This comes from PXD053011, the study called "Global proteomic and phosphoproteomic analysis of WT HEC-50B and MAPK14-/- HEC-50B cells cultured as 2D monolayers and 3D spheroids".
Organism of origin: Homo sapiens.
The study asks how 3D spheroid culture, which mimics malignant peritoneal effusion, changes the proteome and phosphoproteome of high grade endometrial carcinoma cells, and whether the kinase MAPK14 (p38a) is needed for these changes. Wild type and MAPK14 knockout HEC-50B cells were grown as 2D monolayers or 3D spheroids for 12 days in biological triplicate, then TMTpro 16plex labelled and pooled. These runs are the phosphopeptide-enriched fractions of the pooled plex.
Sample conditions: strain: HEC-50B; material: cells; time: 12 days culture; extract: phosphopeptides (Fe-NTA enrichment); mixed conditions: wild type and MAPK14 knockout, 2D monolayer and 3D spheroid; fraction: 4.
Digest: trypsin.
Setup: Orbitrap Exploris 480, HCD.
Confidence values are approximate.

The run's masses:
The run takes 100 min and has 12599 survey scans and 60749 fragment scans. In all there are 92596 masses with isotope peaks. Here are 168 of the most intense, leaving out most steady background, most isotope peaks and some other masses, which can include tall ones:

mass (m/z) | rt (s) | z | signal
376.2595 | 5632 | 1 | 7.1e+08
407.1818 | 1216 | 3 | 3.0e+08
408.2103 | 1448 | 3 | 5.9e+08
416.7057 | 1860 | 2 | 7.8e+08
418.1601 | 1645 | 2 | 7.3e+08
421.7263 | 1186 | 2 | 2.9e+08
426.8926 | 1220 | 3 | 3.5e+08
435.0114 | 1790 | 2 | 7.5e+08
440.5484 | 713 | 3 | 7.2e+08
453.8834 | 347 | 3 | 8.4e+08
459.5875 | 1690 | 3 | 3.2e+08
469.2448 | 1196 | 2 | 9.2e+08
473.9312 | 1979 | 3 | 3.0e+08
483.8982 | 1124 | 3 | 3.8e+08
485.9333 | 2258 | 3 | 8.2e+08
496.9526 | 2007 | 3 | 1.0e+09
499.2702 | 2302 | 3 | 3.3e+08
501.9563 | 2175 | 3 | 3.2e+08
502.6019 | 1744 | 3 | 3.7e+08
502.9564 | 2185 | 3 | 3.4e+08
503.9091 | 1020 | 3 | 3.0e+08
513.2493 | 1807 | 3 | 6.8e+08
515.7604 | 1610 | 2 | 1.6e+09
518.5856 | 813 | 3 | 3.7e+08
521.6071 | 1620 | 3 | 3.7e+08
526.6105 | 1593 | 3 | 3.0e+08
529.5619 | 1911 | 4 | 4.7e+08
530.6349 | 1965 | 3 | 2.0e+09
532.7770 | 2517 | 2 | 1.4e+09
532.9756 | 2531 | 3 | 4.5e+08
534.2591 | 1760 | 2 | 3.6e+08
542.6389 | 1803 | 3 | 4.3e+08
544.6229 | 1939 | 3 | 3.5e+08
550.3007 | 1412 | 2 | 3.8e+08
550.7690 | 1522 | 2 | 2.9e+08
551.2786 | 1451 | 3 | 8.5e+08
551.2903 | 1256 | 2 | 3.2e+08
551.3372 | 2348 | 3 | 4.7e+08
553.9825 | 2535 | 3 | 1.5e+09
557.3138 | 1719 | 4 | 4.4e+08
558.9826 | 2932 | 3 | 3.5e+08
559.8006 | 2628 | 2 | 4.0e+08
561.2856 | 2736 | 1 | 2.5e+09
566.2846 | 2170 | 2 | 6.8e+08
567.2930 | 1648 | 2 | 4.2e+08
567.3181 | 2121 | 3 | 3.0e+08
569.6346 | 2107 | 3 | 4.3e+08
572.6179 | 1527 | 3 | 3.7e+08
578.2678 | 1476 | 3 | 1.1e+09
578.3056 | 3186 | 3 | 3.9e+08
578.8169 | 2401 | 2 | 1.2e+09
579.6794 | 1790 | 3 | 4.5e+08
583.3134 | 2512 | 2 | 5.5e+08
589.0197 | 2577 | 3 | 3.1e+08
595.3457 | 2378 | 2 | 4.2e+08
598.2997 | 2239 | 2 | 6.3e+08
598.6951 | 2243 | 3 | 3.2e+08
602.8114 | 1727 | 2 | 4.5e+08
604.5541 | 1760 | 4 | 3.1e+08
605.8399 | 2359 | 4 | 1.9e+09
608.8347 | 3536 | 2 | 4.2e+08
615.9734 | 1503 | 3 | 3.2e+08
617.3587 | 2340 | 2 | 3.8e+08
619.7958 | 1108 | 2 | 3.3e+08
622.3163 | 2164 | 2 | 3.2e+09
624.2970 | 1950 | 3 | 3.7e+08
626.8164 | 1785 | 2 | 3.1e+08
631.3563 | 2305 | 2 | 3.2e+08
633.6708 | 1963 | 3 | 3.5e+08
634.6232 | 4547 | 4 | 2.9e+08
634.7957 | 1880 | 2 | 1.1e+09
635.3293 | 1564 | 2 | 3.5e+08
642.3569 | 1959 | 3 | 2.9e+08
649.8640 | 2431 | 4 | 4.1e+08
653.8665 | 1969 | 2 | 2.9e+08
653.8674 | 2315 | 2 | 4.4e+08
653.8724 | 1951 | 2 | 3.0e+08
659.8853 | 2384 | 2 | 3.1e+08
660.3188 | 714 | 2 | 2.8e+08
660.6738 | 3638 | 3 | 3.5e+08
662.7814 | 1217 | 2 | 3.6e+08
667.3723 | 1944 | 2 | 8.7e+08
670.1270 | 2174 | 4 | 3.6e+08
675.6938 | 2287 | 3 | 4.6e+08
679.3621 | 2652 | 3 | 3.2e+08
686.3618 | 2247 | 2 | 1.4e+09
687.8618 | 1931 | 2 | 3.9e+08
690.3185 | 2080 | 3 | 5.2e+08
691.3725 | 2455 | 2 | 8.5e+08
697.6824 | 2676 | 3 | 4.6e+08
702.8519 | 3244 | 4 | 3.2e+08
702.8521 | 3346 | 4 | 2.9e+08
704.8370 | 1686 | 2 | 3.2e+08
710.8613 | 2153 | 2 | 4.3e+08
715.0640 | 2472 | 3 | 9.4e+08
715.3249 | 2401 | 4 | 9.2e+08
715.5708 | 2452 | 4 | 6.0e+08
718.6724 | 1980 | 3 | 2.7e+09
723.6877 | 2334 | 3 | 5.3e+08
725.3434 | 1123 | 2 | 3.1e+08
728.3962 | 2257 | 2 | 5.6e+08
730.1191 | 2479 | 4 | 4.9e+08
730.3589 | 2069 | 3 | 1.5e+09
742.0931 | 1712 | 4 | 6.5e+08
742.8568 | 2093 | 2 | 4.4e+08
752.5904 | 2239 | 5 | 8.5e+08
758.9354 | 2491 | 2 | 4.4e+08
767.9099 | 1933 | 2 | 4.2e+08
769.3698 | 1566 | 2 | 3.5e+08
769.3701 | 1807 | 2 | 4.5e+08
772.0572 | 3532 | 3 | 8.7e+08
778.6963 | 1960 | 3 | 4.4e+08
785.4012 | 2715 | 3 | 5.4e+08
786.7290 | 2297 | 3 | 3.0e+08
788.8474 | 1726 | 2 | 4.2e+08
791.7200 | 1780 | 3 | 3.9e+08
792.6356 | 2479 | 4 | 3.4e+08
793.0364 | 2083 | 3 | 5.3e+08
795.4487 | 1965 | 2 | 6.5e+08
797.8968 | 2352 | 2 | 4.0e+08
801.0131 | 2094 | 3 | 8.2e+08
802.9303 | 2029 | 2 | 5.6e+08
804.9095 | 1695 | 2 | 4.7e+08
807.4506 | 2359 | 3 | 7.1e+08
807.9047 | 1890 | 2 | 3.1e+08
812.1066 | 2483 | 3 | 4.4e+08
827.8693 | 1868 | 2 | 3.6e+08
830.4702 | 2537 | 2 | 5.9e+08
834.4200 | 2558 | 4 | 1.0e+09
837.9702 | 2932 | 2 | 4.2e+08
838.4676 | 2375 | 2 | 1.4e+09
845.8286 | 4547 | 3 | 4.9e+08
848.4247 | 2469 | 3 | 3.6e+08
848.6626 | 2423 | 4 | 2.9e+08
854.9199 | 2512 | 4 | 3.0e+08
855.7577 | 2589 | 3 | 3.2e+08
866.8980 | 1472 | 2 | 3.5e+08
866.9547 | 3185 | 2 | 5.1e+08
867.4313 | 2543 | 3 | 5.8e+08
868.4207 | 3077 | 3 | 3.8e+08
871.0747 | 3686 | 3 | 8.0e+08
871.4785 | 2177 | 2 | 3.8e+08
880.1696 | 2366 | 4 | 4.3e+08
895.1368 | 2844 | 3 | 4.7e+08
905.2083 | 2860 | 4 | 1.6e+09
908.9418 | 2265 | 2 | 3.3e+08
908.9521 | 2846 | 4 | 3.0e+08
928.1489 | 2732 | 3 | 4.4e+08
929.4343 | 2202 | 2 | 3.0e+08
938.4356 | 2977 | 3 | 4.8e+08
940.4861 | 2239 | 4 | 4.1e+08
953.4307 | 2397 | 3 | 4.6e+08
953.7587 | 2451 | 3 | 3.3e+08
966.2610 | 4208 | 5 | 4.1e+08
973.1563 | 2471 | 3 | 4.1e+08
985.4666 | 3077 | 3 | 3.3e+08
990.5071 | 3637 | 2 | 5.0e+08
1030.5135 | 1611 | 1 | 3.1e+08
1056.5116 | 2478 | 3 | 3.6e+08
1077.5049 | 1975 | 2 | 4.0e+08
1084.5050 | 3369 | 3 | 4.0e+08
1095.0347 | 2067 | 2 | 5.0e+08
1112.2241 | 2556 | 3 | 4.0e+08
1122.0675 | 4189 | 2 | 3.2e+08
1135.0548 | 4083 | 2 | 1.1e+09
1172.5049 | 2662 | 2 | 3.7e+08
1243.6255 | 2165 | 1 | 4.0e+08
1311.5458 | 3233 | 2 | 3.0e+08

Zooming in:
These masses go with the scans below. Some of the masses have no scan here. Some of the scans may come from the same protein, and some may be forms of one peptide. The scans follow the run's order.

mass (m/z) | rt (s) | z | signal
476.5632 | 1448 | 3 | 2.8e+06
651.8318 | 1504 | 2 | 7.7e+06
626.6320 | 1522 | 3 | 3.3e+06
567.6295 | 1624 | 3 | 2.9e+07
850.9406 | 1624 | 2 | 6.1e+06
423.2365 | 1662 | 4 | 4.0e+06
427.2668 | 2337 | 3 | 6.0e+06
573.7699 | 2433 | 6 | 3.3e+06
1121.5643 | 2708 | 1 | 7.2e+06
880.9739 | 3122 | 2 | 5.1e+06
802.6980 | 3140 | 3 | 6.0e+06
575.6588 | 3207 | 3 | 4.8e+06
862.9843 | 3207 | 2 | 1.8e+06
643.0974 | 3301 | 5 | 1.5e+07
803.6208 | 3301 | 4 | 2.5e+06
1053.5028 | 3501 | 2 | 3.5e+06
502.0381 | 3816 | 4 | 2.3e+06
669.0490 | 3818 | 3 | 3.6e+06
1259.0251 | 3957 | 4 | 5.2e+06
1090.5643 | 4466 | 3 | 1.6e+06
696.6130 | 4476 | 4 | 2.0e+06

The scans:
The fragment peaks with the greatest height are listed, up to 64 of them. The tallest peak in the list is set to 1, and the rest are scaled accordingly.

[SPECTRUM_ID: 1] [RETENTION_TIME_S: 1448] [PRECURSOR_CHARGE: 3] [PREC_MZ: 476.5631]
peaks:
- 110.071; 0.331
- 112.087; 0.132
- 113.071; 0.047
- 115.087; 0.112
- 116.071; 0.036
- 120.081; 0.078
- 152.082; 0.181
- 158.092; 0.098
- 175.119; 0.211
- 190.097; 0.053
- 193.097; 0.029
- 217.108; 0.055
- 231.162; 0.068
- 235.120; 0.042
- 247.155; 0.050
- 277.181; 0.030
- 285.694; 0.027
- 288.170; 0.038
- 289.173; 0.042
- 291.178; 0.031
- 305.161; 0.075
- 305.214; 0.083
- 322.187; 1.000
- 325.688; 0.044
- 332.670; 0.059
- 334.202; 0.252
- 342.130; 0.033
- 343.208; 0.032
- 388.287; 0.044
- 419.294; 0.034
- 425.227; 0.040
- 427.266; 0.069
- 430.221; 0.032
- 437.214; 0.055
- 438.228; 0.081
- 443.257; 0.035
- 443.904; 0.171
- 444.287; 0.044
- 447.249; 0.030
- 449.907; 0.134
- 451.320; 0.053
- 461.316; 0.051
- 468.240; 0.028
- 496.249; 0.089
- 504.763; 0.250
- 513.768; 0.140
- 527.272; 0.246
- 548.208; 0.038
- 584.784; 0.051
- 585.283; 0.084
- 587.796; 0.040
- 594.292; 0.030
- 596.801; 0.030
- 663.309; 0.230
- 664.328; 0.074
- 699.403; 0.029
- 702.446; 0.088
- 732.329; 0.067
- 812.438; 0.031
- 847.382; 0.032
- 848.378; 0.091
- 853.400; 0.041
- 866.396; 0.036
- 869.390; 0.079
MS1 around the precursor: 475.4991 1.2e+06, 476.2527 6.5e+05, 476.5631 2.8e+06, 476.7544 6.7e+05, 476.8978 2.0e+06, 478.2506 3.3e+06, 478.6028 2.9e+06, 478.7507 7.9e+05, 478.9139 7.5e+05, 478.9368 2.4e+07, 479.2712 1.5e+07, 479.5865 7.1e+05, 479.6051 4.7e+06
What it could be:
* (tmtpro)-RHS(ph)PEDFR (prob. 99%)
Protein: RNA-binding protein 12B (RBM12B, Q8IXT5)
Ions assigned: y2 = 322.187; imm. H = 110.071; b3-H3PO4^2 = 334.202; b6-H3PO4^2 = 504.763; y5 = 663.309; y1 = 175.119; prec-H3PO4^3 = 443.904; imm. R-NH3 = 112.087; y1-NH3 = 158.092; tag ion = 305.214; y7-H3PO4 = 869.390; imm. F = 120.081; y2-NH3 = 305.161; b1^2 = 231.162; y6-H3PO4 = 732.329; y3 = 437.214; b1 = 461.316; int. PED = 342.130; b2-NH3^2 = 291.178; b5-H3PO4^2 = 447.249

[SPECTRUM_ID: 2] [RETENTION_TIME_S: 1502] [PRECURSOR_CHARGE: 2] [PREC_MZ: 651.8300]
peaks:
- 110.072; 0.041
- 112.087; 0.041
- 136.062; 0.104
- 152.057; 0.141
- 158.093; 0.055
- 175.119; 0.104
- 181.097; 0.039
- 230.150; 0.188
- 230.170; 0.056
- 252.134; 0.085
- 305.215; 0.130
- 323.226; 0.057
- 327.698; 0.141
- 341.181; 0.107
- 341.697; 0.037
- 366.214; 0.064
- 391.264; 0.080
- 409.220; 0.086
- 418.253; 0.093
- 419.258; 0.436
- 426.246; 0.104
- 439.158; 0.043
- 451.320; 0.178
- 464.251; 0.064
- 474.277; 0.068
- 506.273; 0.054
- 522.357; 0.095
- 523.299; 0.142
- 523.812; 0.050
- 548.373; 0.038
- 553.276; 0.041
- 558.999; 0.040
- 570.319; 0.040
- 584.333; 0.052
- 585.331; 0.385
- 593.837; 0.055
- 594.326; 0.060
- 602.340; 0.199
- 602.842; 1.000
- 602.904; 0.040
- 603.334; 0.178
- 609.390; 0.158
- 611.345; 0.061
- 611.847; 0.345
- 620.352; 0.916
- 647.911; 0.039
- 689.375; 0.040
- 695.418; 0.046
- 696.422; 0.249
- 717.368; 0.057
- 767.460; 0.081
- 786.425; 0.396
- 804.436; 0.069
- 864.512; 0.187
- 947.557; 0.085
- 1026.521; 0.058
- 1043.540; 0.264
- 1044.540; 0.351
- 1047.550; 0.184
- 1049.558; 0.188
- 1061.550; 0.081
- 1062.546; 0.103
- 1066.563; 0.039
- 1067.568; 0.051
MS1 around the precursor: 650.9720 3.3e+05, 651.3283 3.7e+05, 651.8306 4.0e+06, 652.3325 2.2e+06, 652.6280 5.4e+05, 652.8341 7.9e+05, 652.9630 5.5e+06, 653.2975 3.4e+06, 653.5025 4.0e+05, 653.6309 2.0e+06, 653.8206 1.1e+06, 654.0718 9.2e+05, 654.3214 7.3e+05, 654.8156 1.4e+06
What it could be:
* (tmtpro)-NPS(ph)PPPPGR (prob. 99%)
Protein: Protein SAAL1 (SAAL1, Q96ER3)
Ions assigned: prec-H3PO4^2 = 602.842; y6 = 620.352; b1 = 419.258; y8-H3PO4 = 786.425; b3-H3PO4 = 585.331; y5 = 523.299; tag ion = 305.215; y1 = 175.119; y4 = 426.246; y4-NH3 = 409.220; int. PPG = 252.134; a1 = 391.264; y1-NH3 = 158.093; y5-NH3 = 506.273; imm. R-NH3 = 112.087; y7-H3PO4 = 689.375

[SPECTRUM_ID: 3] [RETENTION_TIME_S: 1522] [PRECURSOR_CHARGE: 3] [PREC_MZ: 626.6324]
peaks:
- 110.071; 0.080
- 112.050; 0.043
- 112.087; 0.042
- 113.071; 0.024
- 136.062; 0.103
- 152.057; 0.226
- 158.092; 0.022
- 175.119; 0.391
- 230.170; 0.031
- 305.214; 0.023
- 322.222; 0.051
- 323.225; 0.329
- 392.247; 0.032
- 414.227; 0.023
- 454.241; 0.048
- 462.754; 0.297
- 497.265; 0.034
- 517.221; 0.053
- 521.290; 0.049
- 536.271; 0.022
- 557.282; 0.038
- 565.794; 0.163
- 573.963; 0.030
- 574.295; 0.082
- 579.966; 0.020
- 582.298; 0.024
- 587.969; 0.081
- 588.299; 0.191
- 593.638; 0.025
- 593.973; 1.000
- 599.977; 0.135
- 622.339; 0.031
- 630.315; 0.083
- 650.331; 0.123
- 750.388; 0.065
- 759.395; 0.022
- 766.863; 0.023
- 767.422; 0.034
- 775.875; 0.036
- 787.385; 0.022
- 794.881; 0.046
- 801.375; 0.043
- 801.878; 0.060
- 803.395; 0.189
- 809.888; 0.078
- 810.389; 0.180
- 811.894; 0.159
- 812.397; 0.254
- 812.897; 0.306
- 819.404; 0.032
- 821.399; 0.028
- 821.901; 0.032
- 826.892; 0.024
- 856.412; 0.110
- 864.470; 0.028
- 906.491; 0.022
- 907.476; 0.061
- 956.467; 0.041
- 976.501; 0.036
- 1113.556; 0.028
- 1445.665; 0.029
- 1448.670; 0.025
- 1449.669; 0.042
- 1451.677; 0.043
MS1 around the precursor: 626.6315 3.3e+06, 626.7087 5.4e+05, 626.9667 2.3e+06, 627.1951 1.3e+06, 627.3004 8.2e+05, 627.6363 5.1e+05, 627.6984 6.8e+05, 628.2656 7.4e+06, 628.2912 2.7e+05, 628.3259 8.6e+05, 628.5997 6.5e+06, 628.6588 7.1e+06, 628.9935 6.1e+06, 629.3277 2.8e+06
What it could be:
* (tmtpro)-SEEHS(ph)PPRGINDR (prob. 99%)
Protein: RNA-binding protein 12B (RBM12B, Q8IXT5)
Ions assigned: prec-H3PO4^3 = 593.973; y1 = 175.119; y8^2 = 462.754; b12-H3PO4^2 = 803.395; y10-H3PO4^2 = 565.794; b3 = 650.331; b5-H3PO4 = 856.412; y11-H3PO4^2 = 630.315; y5 = 574.295; imm. H = 110.071; y8-NH3 = 907.476; b6-H2O^2 = 517.221; b2 = 521.290; y8-NH3^2 = 454.241; b11^2 = 794.881; imm. R-NH3 = 112.087; y9-H3PO4^2 = 497.265; b1 = 392.247; a3 = 622.339; y7^2 = 414.227; tag ion = 305.214; b4 = 787.385; y8-H2O = 906.491; a4 = 759.395; y1-NH3 = 158.092

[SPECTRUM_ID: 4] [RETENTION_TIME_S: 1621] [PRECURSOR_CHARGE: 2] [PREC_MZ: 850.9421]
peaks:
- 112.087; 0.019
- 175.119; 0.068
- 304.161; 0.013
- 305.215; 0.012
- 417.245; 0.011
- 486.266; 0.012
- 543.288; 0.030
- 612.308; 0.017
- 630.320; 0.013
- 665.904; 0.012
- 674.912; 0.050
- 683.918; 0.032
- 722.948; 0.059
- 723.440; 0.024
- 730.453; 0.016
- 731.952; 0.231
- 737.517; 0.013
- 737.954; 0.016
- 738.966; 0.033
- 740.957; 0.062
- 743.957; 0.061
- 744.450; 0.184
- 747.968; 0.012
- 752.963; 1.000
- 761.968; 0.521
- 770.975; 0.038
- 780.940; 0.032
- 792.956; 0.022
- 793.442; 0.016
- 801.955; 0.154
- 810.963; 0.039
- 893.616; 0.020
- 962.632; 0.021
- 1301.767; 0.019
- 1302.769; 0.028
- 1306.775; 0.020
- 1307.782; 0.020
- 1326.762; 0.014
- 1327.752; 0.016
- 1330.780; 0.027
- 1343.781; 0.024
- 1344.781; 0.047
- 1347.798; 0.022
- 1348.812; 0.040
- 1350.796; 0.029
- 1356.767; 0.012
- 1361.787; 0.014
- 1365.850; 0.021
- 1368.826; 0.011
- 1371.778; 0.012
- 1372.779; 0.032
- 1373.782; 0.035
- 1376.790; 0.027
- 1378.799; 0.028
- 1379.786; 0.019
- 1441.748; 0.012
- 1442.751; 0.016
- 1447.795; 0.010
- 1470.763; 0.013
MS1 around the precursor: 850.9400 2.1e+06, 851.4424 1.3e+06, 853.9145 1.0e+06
What it could be:
* (tmtpro)-K(tmtpro)RS(ph)GS(ph)LER (prob. 90%)
Protein: RNA-binding protein 12B (RBM12B, Q8IXT5)
Ions assigned: prec-H3PO4^2 = 801.955; y1 = 175.119; y5-H3PO4 = 543.288; b3-H3PO4 = 962.632; b2 = 893.616; imm. R-NH3 = 112.087; b1 = 737.517; y2 = 304.161; y4-H3PO4 = 486.266; tag ion = 305.215; y3 = 417.245

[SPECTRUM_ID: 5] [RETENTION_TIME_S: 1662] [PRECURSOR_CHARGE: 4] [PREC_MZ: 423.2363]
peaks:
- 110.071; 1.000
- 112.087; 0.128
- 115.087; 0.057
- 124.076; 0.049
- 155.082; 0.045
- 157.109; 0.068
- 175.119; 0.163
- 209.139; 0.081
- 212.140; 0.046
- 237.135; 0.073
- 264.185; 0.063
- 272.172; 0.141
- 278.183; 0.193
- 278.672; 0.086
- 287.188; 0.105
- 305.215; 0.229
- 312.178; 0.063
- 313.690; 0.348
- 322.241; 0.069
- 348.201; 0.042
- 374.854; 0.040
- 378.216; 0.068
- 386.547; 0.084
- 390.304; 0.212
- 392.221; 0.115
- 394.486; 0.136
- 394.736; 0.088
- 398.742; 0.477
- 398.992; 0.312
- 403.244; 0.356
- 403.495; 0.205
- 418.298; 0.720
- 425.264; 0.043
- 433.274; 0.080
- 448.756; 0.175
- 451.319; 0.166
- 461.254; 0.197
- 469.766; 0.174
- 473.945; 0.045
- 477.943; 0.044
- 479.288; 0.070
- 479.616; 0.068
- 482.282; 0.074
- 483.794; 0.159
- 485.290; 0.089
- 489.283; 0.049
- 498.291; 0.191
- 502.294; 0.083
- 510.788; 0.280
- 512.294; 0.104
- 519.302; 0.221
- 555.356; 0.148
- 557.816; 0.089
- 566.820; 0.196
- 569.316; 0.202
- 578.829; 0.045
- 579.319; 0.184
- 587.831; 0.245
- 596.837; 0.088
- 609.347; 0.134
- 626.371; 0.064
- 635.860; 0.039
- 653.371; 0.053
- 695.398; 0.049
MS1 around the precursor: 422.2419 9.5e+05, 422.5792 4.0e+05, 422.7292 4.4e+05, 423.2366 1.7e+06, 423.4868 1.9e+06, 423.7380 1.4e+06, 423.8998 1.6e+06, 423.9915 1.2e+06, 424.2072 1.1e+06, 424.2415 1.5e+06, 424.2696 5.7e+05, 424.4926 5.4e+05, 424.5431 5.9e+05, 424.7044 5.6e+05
What it could be:
* (tmtpro)-IHVSRS(ph)PTRPR (prob. 98%)
Protein: Zinc finger protein 672 (ZNF672, Q499Z4)
Ions assigned: imm. H = 110.071; b1 = 418.298; prec-H3PO4^4 = 398.742; y5^2 = 313.690; prec-H3PO4^4 M+1 = 398.992; y10-H3PO4^2 = 587.831; tag ion = 305.215; y9-H3PO4^2 = 519.302; a1 = 390.304; b2^2 = 278.183; y8-H3PO4^2 = 469.766; y1 = 175.119; b6-H3PO4^2 = 483.794; b2 = 555.356; y2 = 272.172; y5-NH3 = 609.347; imm. R-NH3 = 112.087; y4-NH3 = 512.294; int. HV-CO = 209.139; int. HV = 237.135; y1-H2O = 157.109; y5 = 626.371; y6-H3PO4 = 695.398; y6-H3PO4^2 = 348.201

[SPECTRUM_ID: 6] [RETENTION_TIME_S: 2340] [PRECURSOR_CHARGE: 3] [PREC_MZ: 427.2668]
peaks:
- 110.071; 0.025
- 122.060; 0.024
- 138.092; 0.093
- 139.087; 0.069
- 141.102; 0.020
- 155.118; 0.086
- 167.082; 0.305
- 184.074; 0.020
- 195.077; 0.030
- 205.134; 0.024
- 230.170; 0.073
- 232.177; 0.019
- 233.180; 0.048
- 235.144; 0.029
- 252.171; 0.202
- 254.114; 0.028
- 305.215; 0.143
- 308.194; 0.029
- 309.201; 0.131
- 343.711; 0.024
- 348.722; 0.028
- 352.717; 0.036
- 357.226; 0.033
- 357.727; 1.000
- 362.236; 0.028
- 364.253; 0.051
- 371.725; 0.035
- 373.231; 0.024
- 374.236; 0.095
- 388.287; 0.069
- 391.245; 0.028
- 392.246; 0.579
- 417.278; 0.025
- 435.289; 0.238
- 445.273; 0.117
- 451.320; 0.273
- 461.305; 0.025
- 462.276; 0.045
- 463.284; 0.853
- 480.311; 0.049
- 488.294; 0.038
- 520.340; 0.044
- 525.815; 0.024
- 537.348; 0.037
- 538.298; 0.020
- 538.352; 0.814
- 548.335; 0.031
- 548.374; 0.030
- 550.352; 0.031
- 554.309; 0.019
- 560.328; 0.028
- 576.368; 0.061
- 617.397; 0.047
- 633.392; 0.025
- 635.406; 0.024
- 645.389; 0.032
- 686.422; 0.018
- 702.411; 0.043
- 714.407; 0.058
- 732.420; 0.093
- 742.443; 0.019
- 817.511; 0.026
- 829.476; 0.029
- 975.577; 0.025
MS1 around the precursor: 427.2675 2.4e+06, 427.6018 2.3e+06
What it could be:
* (tmtpro)-VGGVDPK(tmtpro) (prob. 50%)
* (tmtpro)-SPATAPK(tmtpro) (prob. 10%)
Protein: CCR4-NOT transcription complex subunit 1 (CNOT1, A5YKK6), if the peptide is right
Ions assigned, assuming the first: y1 = 451.320; tag ion = 305.215; b5 = 732.420; b5-H2O = 714.407; b4 = 617.397; y3-H2O = 645.389; y2 = 548.374; b6 = 829.476; b2 = 461.305

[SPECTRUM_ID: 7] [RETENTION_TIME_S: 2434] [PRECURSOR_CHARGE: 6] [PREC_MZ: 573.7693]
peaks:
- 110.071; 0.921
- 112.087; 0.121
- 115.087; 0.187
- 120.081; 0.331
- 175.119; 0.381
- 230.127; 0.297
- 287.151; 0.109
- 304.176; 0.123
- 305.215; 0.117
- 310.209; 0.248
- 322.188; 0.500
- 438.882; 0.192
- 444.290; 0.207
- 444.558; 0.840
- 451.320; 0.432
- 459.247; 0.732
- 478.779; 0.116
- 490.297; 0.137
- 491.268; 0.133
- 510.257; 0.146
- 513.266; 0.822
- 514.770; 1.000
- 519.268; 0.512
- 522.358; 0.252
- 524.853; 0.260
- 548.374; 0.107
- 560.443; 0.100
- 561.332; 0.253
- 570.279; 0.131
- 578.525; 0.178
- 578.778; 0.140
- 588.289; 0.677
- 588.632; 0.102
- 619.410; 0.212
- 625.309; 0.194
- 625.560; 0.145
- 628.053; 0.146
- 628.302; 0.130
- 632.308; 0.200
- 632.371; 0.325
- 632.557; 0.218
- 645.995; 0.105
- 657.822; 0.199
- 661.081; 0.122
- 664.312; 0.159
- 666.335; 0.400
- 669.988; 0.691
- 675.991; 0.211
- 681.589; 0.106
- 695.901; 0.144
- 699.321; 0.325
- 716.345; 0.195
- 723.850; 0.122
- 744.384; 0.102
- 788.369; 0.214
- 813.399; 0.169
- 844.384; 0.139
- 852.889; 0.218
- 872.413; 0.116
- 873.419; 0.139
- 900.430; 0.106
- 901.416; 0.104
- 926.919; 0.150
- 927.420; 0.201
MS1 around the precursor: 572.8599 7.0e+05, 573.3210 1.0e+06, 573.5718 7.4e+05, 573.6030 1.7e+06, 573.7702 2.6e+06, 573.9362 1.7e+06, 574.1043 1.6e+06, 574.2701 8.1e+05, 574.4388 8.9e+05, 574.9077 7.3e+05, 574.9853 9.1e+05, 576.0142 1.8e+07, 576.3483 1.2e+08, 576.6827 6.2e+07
What it could be:
* (tmtpro)-RPPEEDFRHS(ph)PEEDFRQSPQEHFR picked at isotope +1 (prob. 99%)
Protein: RNA-binding protein 12B (RBM12B, Q8IXT5)
Ions assigned: b6^2 = 514.770; imm. H = 110.071; y10^3 = 444.558; y3 = 459.247; y4 = 588.289; int. FRQS = 519.268; y2 = 322.188; y10^2 = 666.335; y1 = 175.119; imm. F = 120.081; y5-NH3 = 699.321; y3^2 = 230.127; y13^2 = 852.889; y12^2 = 788.369; y10-NH3^2 = 657.822; y5 = 716.345; y6 = 813.399; y13-NH3^2 = 844.384; y4-H2O = 570.279; y2-H2O = 304.176; y11^2 = 723.850; imm. R-NH3 = 112.087; tag ion = 305.215; y7 = 900.430; y14^2 = 901.416

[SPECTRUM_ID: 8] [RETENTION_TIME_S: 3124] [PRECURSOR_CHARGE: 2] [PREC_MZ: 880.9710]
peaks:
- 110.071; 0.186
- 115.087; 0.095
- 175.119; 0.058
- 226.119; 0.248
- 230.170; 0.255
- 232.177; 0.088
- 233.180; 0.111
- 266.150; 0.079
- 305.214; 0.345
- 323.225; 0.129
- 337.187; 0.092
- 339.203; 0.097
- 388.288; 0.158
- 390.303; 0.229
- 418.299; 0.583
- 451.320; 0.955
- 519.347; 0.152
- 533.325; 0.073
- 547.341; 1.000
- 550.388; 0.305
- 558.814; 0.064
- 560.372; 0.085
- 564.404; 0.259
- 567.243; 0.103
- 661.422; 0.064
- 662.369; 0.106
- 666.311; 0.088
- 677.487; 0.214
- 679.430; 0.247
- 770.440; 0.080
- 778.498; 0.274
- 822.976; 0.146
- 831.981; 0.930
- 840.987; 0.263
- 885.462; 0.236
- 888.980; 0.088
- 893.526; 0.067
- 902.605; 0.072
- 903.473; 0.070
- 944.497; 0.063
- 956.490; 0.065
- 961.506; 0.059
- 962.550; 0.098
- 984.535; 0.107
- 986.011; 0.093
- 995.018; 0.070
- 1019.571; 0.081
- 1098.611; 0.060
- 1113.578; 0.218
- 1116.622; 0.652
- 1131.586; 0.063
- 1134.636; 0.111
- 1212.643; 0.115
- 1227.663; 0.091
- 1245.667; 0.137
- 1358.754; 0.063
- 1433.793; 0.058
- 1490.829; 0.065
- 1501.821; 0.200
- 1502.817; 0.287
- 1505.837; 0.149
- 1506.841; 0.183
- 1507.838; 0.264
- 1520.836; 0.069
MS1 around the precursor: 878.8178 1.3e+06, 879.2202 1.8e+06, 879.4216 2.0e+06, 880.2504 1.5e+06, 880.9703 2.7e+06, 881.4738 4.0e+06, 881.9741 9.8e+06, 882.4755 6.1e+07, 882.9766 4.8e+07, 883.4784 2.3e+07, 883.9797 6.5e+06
What it could be:
* (tmtpro)-LEPGS(ph)DVEVK(tmtpro) (prob. 99%)
Protein: ATPase family AAA domain-containing protein 2B (ATAD2B, Q9ULI0)
Ions assigned: b2 = 547.341; y1 = 451.320; prec-H3PO4^2 = 831.981; y8-H3PO4 = 1116.622; b1 = 418.299; tag ion = 305.214; y2 = 550.388; y4 = 778.498; y3 = 679.430; b6-H3PO4 = 885.462; a1 = 390.303; b8-H3PO4 = 1113.578; a2 = 519.347; y9-H3PO4 = 1245.667; b9-H3PO4 = 1212.643; b7-H3PO4 = 984.535; y6-H3PO4 = 962.550; y7-H3PO4 = 1019.571; b5-H3PO4 = 770.440; y5 = 893.526; y3-H2O = 661.422; y8-H3PO4^2 = 558.814

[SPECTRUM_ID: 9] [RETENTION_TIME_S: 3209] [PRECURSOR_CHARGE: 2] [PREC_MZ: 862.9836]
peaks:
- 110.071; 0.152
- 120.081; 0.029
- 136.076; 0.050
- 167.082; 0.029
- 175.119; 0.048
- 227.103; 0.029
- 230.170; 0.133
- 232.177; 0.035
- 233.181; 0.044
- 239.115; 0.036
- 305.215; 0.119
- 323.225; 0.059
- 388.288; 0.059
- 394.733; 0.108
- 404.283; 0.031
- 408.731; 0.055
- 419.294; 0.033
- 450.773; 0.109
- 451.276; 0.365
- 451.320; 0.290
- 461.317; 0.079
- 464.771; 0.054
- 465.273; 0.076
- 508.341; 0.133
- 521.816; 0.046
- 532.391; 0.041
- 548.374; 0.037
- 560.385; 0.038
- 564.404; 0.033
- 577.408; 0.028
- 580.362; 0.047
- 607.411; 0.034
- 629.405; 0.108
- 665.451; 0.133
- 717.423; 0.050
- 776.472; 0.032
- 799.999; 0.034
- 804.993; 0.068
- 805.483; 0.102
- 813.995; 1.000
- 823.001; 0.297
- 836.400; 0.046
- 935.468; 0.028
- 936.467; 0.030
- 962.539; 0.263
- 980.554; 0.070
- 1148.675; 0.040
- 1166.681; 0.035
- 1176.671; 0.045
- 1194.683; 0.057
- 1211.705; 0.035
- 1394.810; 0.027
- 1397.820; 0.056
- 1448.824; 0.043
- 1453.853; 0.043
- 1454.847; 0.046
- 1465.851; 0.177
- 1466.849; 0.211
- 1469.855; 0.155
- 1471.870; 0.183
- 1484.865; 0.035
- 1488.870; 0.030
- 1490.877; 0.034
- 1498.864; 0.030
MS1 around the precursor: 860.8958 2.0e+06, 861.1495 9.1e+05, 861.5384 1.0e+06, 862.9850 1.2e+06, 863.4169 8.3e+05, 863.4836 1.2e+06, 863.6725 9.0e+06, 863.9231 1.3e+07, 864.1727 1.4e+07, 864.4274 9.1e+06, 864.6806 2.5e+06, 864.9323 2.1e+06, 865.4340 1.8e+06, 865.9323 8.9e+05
What it could be:
* (tmtpro)-RVS(ph)FADTIK(tmtpro) (prob. 99%)
Protein: Outer kinetochore KNL1 complex subunit KNL1 (KNL1, Q8NG31)
Ions assigned: prec-H3PO4^2 = 813.995; y1 = 451.320; b6-H3PO4 = 962.539; y3 = 665.451; tag ion = 305.215; b3-H3PO4 = 629.405; b1 = 461.317; b8-H3PO4 = 1176.671; a2 = 532.391; b2 = 560.385; y8-H3PO4 = 1166.681; y2 = 564.404; b4-H3PO4 = 776.472; imm. F = 120.081

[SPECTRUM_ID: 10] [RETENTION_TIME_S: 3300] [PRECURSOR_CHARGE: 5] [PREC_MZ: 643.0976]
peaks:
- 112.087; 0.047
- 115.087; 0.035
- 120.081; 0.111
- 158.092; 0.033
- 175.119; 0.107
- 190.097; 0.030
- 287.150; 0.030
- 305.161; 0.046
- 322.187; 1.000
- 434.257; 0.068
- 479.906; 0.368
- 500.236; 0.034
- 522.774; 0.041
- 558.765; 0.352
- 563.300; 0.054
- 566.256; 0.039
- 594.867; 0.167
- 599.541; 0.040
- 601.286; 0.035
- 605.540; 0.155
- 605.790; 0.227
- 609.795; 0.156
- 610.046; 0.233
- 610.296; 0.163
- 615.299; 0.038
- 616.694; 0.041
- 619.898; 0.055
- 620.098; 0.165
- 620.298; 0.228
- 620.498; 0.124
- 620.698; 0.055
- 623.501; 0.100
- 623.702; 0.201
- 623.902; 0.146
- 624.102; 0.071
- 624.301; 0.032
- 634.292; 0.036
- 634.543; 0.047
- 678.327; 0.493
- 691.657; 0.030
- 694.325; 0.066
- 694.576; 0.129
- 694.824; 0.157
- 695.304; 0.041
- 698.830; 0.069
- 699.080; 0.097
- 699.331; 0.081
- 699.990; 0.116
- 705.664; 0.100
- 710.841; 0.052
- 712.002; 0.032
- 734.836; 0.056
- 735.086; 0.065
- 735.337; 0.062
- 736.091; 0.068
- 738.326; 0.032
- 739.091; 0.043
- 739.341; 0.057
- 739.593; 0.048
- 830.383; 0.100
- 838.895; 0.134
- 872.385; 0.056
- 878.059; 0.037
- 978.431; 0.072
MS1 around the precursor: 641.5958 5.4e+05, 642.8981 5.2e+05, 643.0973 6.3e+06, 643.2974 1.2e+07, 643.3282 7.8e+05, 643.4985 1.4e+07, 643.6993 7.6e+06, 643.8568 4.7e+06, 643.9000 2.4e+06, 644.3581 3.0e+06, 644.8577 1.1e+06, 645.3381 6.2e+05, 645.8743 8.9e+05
What it could be:
* (tmtpro)-EEDFRRPS(ph)EEDFRRPWEEDFR (prob. 99%)
Protein: RNA-binding protein 12B (RBM12B, Q8IXT5)
Ions assigned: y2 = 322.187; b3 = 678.327; y10^3 = 479.906; y8-H2O^2 = 558.765; prec-H3PO4^5 M+1 = 623.702; prec-H3PO4^5 M+2 = 623.902; b11-H3PO4^2 = 838.895; imm. F = 120.081; y1 = 175.119; prec-H3PO4^5 = 623.501; y7 = 978.431; prec-H3PO4^5 M+3 = 624.102; b1 = 434.257; b2 = 563.300; y10-NH3^2 = 710.841; imm. R-NH3 = 112.087; y2-NH3 = 305.161; y5 = 695.304; y4 = 566.256; y1-NH3 = 158.092

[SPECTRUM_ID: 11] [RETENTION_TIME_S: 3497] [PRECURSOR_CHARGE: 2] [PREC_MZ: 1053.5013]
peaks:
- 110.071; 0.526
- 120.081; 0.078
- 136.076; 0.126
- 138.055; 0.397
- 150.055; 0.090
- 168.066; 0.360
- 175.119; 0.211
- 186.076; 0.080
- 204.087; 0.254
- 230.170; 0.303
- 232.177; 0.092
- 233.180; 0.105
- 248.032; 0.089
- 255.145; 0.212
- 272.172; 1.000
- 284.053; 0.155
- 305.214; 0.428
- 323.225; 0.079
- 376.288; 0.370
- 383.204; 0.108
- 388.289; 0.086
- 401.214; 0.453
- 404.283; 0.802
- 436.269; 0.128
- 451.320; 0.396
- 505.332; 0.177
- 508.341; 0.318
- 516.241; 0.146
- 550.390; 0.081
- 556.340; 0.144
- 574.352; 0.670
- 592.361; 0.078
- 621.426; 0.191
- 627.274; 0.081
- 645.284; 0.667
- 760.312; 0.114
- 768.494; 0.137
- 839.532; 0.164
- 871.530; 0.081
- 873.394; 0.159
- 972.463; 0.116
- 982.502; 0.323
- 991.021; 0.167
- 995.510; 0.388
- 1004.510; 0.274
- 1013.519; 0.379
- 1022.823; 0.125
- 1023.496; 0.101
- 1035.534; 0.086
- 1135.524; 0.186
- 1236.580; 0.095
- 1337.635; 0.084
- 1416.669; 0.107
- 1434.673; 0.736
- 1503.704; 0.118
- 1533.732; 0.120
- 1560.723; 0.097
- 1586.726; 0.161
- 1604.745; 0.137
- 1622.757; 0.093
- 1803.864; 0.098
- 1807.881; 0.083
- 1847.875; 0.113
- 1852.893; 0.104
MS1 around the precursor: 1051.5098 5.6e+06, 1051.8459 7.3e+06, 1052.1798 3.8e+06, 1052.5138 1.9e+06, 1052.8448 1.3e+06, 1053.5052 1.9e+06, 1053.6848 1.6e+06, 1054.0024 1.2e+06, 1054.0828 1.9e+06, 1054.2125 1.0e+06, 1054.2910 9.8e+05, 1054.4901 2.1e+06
What it could be:
* (tmtpro)-VTS(ph)PTTYVLDEDEPR (prob. 98%)
Protein: Cytosolic carboxypeptidase 1 (AGTPBP1, Q9UPW5)
Ions assigned: y2 = 272.172; b1 = 404.283; y12 = 1434.673; b3-H3PO4 = 574.352; y5 = 645.284; y3 = 401.214; tag ion = 305.214; a1 = 376.288; prec-H3PO4^2 = 1004.510; y2-NH3 = 255.145; y1 = 175.119; y9 = 1135.524; b2 = 505.332; y7 = 873.394; y4 = 516.241; y14-H3PO4 = 1604.745; imm. Y = 136.076; y13-H3PO4 = 1503.704; y8 = 972.463; y6 = 760.312; y3-H2O = 383.204; y12-H2O = 1416.669; y10 = 1236.580; y5-H2O = 627.274

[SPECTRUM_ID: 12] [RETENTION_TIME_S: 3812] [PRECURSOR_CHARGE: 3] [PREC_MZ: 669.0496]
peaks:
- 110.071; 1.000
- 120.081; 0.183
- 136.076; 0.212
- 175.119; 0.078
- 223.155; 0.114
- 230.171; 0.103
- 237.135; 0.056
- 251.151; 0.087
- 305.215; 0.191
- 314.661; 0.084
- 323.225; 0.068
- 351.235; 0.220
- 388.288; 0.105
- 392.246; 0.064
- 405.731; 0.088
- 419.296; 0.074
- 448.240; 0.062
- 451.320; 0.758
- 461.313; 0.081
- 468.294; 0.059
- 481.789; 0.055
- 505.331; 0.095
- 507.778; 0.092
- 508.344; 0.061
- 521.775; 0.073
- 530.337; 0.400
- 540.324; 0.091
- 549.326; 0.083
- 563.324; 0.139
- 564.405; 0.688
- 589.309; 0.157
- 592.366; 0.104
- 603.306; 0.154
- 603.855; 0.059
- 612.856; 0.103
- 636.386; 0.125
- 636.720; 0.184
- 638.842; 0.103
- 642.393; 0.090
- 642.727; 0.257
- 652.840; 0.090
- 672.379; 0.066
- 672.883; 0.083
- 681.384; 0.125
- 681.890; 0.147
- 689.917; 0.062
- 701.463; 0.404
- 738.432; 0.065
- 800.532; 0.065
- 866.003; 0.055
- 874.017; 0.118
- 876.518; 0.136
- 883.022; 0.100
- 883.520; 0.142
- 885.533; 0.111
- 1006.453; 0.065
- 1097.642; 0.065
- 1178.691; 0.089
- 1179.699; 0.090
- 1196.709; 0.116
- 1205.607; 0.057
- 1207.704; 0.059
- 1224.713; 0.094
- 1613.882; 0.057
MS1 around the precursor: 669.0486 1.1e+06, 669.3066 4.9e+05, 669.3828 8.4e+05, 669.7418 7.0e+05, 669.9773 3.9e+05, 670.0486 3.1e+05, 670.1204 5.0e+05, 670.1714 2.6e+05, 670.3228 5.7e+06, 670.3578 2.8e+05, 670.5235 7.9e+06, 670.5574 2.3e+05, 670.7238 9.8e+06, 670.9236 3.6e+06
What it could be:
* (tmtpro)-RS(ph)PLGFYVHLK(tmtpro) (prob. 99%)
Protein: RNA-binding protein 12B (RBM12B, Q8IXT5)
Ions assigned: imm. H = 110.071; y1 = 451.320; y2 = 564.405; y3 = 701.463; b2-H3PO4 = 530.337; y3^2 = 351.235; imm. Y = 136.076; tag ion = 305.215; prec-H3PO4^3 M+1 = 636.720; imm. F = 120.081; b7^2 = 603.306; prec-H3PO4^3 = 636.386; int. HL-CO = 223.155; b8^2 = 652.840; int. HL = 251.151; b2^2 = 314.661; b9-H3PO4^2 M+1 = 672.883; b1 = 461.313; b6^2 = 521.775; b9-H3PO4^2 = 672.379; y4 = 800.532; b5^2 = 448.240; b8-H3PO4^2 = 603.855; b7 = 1205.607; int. VH = 237.135

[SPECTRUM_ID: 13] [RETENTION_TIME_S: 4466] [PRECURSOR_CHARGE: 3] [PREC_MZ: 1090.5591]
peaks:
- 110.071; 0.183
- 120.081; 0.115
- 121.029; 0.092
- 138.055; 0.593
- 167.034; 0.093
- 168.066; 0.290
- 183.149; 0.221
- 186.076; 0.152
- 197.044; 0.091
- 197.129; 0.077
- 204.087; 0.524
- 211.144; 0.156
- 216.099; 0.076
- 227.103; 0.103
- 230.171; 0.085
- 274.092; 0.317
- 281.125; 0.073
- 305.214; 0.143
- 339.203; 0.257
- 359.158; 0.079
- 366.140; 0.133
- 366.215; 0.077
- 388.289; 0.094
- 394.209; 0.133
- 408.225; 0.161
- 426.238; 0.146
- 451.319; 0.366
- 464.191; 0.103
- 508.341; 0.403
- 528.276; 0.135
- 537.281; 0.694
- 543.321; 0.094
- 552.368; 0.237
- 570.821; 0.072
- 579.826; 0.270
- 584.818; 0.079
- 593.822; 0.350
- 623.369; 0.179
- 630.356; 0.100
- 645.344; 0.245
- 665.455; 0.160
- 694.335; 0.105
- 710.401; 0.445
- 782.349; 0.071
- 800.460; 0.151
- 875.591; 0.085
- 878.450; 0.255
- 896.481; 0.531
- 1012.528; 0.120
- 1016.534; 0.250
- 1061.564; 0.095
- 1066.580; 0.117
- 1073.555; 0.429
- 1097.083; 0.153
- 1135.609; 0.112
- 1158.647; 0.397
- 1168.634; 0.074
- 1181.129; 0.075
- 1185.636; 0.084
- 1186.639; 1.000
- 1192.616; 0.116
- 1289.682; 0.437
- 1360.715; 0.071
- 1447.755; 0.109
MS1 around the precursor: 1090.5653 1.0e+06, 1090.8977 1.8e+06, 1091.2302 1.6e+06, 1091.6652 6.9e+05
What it could be:
* (tmtpro)-THSGLTDGIPLQSISAPGS(ph)GIWSDGK(tmtpro) (prob. 99%)
Protein: CCR4-NOT transcription complex subunit 1 (CNOT1, A5YKK6)
Ions assigned: b9 = 1186.639; b8^2 = 537.281; y5 = 896.481; y4 = 710.401; y10-H3PO4 = 1289.682; b8 = 1073.555; y2 = 508.341; a9 = 1158.647; y1 = 451.319; b9^2 = 593.822; int. PLQ = 339.203; b7 = 1016.534; y10-H3PO4^2 = 645.344; int. IP-CO = 183.149; imm. H = 110.071; y3 = 623.369; int. IP = 211.144; b5 = 800.460; int. PLQS = 426.238; tag ion = 305.214; b8-H2O^2 = 528.276; y7 = 1066.580; y8-H3PO4 = 1135.609; y12-H3PO4 = 1447.755; y10^2 = 694.335; b3 = 630.356; b2 = 543.321; b9-H2O^2 = 584.818; int. QS = 216.099; b9-H2O = 1168.634; y11-H3PO4 = 1360.715

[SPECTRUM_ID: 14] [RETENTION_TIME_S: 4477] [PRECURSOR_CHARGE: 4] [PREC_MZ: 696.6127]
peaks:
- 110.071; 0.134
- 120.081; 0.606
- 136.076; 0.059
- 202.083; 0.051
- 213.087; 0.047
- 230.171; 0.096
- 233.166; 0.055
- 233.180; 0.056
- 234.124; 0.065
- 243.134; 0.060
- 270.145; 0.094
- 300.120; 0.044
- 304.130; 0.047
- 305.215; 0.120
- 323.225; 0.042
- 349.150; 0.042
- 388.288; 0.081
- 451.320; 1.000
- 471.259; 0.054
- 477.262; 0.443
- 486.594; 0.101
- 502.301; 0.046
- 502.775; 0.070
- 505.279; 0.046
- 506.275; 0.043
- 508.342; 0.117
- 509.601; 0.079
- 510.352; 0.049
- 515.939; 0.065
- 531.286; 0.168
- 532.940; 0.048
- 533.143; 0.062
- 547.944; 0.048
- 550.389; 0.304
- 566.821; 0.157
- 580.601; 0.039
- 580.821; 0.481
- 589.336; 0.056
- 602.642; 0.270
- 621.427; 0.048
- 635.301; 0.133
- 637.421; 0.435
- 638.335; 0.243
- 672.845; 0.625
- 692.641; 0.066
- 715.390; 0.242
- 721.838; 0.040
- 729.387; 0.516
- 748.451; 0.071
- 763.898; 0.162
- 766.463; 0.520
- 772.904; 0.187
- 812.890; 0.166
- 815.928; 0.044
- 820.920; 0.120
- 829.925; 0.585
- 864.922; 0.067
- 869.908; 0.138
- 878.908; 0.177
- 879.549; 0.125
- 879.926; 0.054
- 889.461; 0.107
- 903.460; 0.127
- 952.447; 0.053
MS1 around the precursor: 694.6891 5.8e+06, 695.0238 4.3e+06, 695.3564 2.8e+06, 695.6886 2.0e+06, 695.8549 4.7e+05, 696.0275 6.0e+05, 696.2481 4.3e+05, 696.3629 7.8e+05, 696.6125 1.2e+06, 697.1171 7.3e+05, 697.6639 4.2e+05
What it could be:
* (tmtpro)-GRPGSGTSGVDS(ph)LSNFIESVK(tmtpro) picked at isotope +1 (prob. 98%)
Protein: RNA-binding protein 12B (RBM12B, Q8IXT5)
Ions assigned: y1 = 451.320; b12-H3PO4^2 = 672.845; imm. F = 120.081; b15-H3PO4^2 = 829.925; y4 = 766.463; b13-H3PO4^2 = 729.387; b10^2 = 580.821; y3 = 637.421; y2 = 550.389; b11^2 = 638.335; b14-H3PO4^2 = 772.904; b15^2 = 878.908; b9^2 = 531.286; b14-H2O^2 = 812.890; b15-H2O^2 = 869.908; b16-H3PO4^2 = 903.460; y5 = 879.549; tag ion = 305.215; y4-H2O = 748.451; b8^2 = 502.775; int. IE = 243.134; b16^2 = 952.447; int. SN = 202.083; int. SNF = 349.150; b12^2 = 721.838

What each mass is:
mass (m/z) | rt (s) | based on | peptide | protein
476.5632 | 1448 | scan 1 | (tmtpro)-RHS(ph)PEDFR | RBM12B
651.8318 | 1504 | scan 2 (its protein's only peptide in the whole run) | (tmtpro)-NPS(ph)PPPPGR | SAAL1 (rests on one peptide)
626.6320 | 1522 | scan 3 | (tmtpro)-SEEHS(ph)PPRGINDR | RBM12B
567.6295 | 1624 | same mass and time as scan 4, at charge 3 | (tmtpro)-K(tmtpro)RS(ph)GS(ph)LER | RBM12B
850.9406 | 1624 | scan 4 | (tmtpro)-K(tmtpro)RS(ph)GS(ph)LER | RBM12B
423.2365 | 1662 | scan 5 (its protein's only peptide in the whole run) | (tmtpro)-IHVSRS(ph)PTRPR | ZNF672 (rests on one peptide)
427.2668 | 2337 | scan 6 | (tmtpro)-VGGVDPK(tmtpro) (uncertain) | CNOT1, if the peptide is right
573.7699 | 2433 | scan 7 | (tmtpro)-RPPEEDFRHS(ph)PEEDFRQSPQEHFR picked at isotope +1 | RBM12B
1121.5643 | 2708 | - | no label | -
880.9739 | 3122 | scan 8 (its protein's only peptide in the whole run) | (tmtpro)-LEPGS(ph)DVEVK(tmtpro) | ATAD2B (rests on one peptide)
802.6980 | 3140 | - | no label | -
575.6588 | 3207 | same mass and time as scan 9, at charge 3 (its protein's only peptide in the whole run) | (tmtpro)-RVS(ph)FADTIK(tmtpro) | KNL1 (rests on one peptide)
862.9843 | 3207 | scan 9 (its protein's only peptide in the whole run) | (tmtpro)-RVS(ph)FADTIK(tmtpro) | KNL1 (rests on one peptide)
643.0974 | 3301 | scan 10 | (tmtpro)-EEDFRRPS(ph)EEDFRRPWEEDFR | RBM12B
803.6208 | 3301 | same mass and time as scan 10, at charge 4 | (tmtpro)-EEDFRRPS(ph)EEDFRRPWEEDFR | RBM12B
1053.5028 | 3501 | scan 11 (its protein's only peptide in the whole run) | (tmtpro)-VTS(ph)PTTYVLDEDEPR | AGTPBP1 (rests on one peptide)
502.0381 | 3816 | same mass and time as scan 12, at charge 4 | (tmtpro)-RS(ph)PLGFYVHLK(tmtpro) | RBM12B
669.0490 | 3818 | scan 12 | (tmtpro)-RS(ph)PLGFYVHLK(tmtpro) | RBM12B
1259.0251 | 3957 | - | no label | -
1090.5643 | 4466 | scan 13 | (tmtpro)-THSGLTDGIPLQSISAPGS(ph)GIWSDGK(tmtpro) | CNOT1
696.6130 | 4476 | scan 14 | (tmtpro)-GRPGSGTSGVDS(ph)LSNFIESVK(tmtpro) picked at isotope +1 | RBM12B

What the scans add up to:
- Scans 1, 3, 4, 7, 10, 12 and 14: 7 peptides of RNA-binding protein 12B (RBM12B, Q8IXT5). These scans cover residues 94-114, 250-262, 279-289, 373-380, 573-580, 584-604 and 701-724 of its 1001 residues.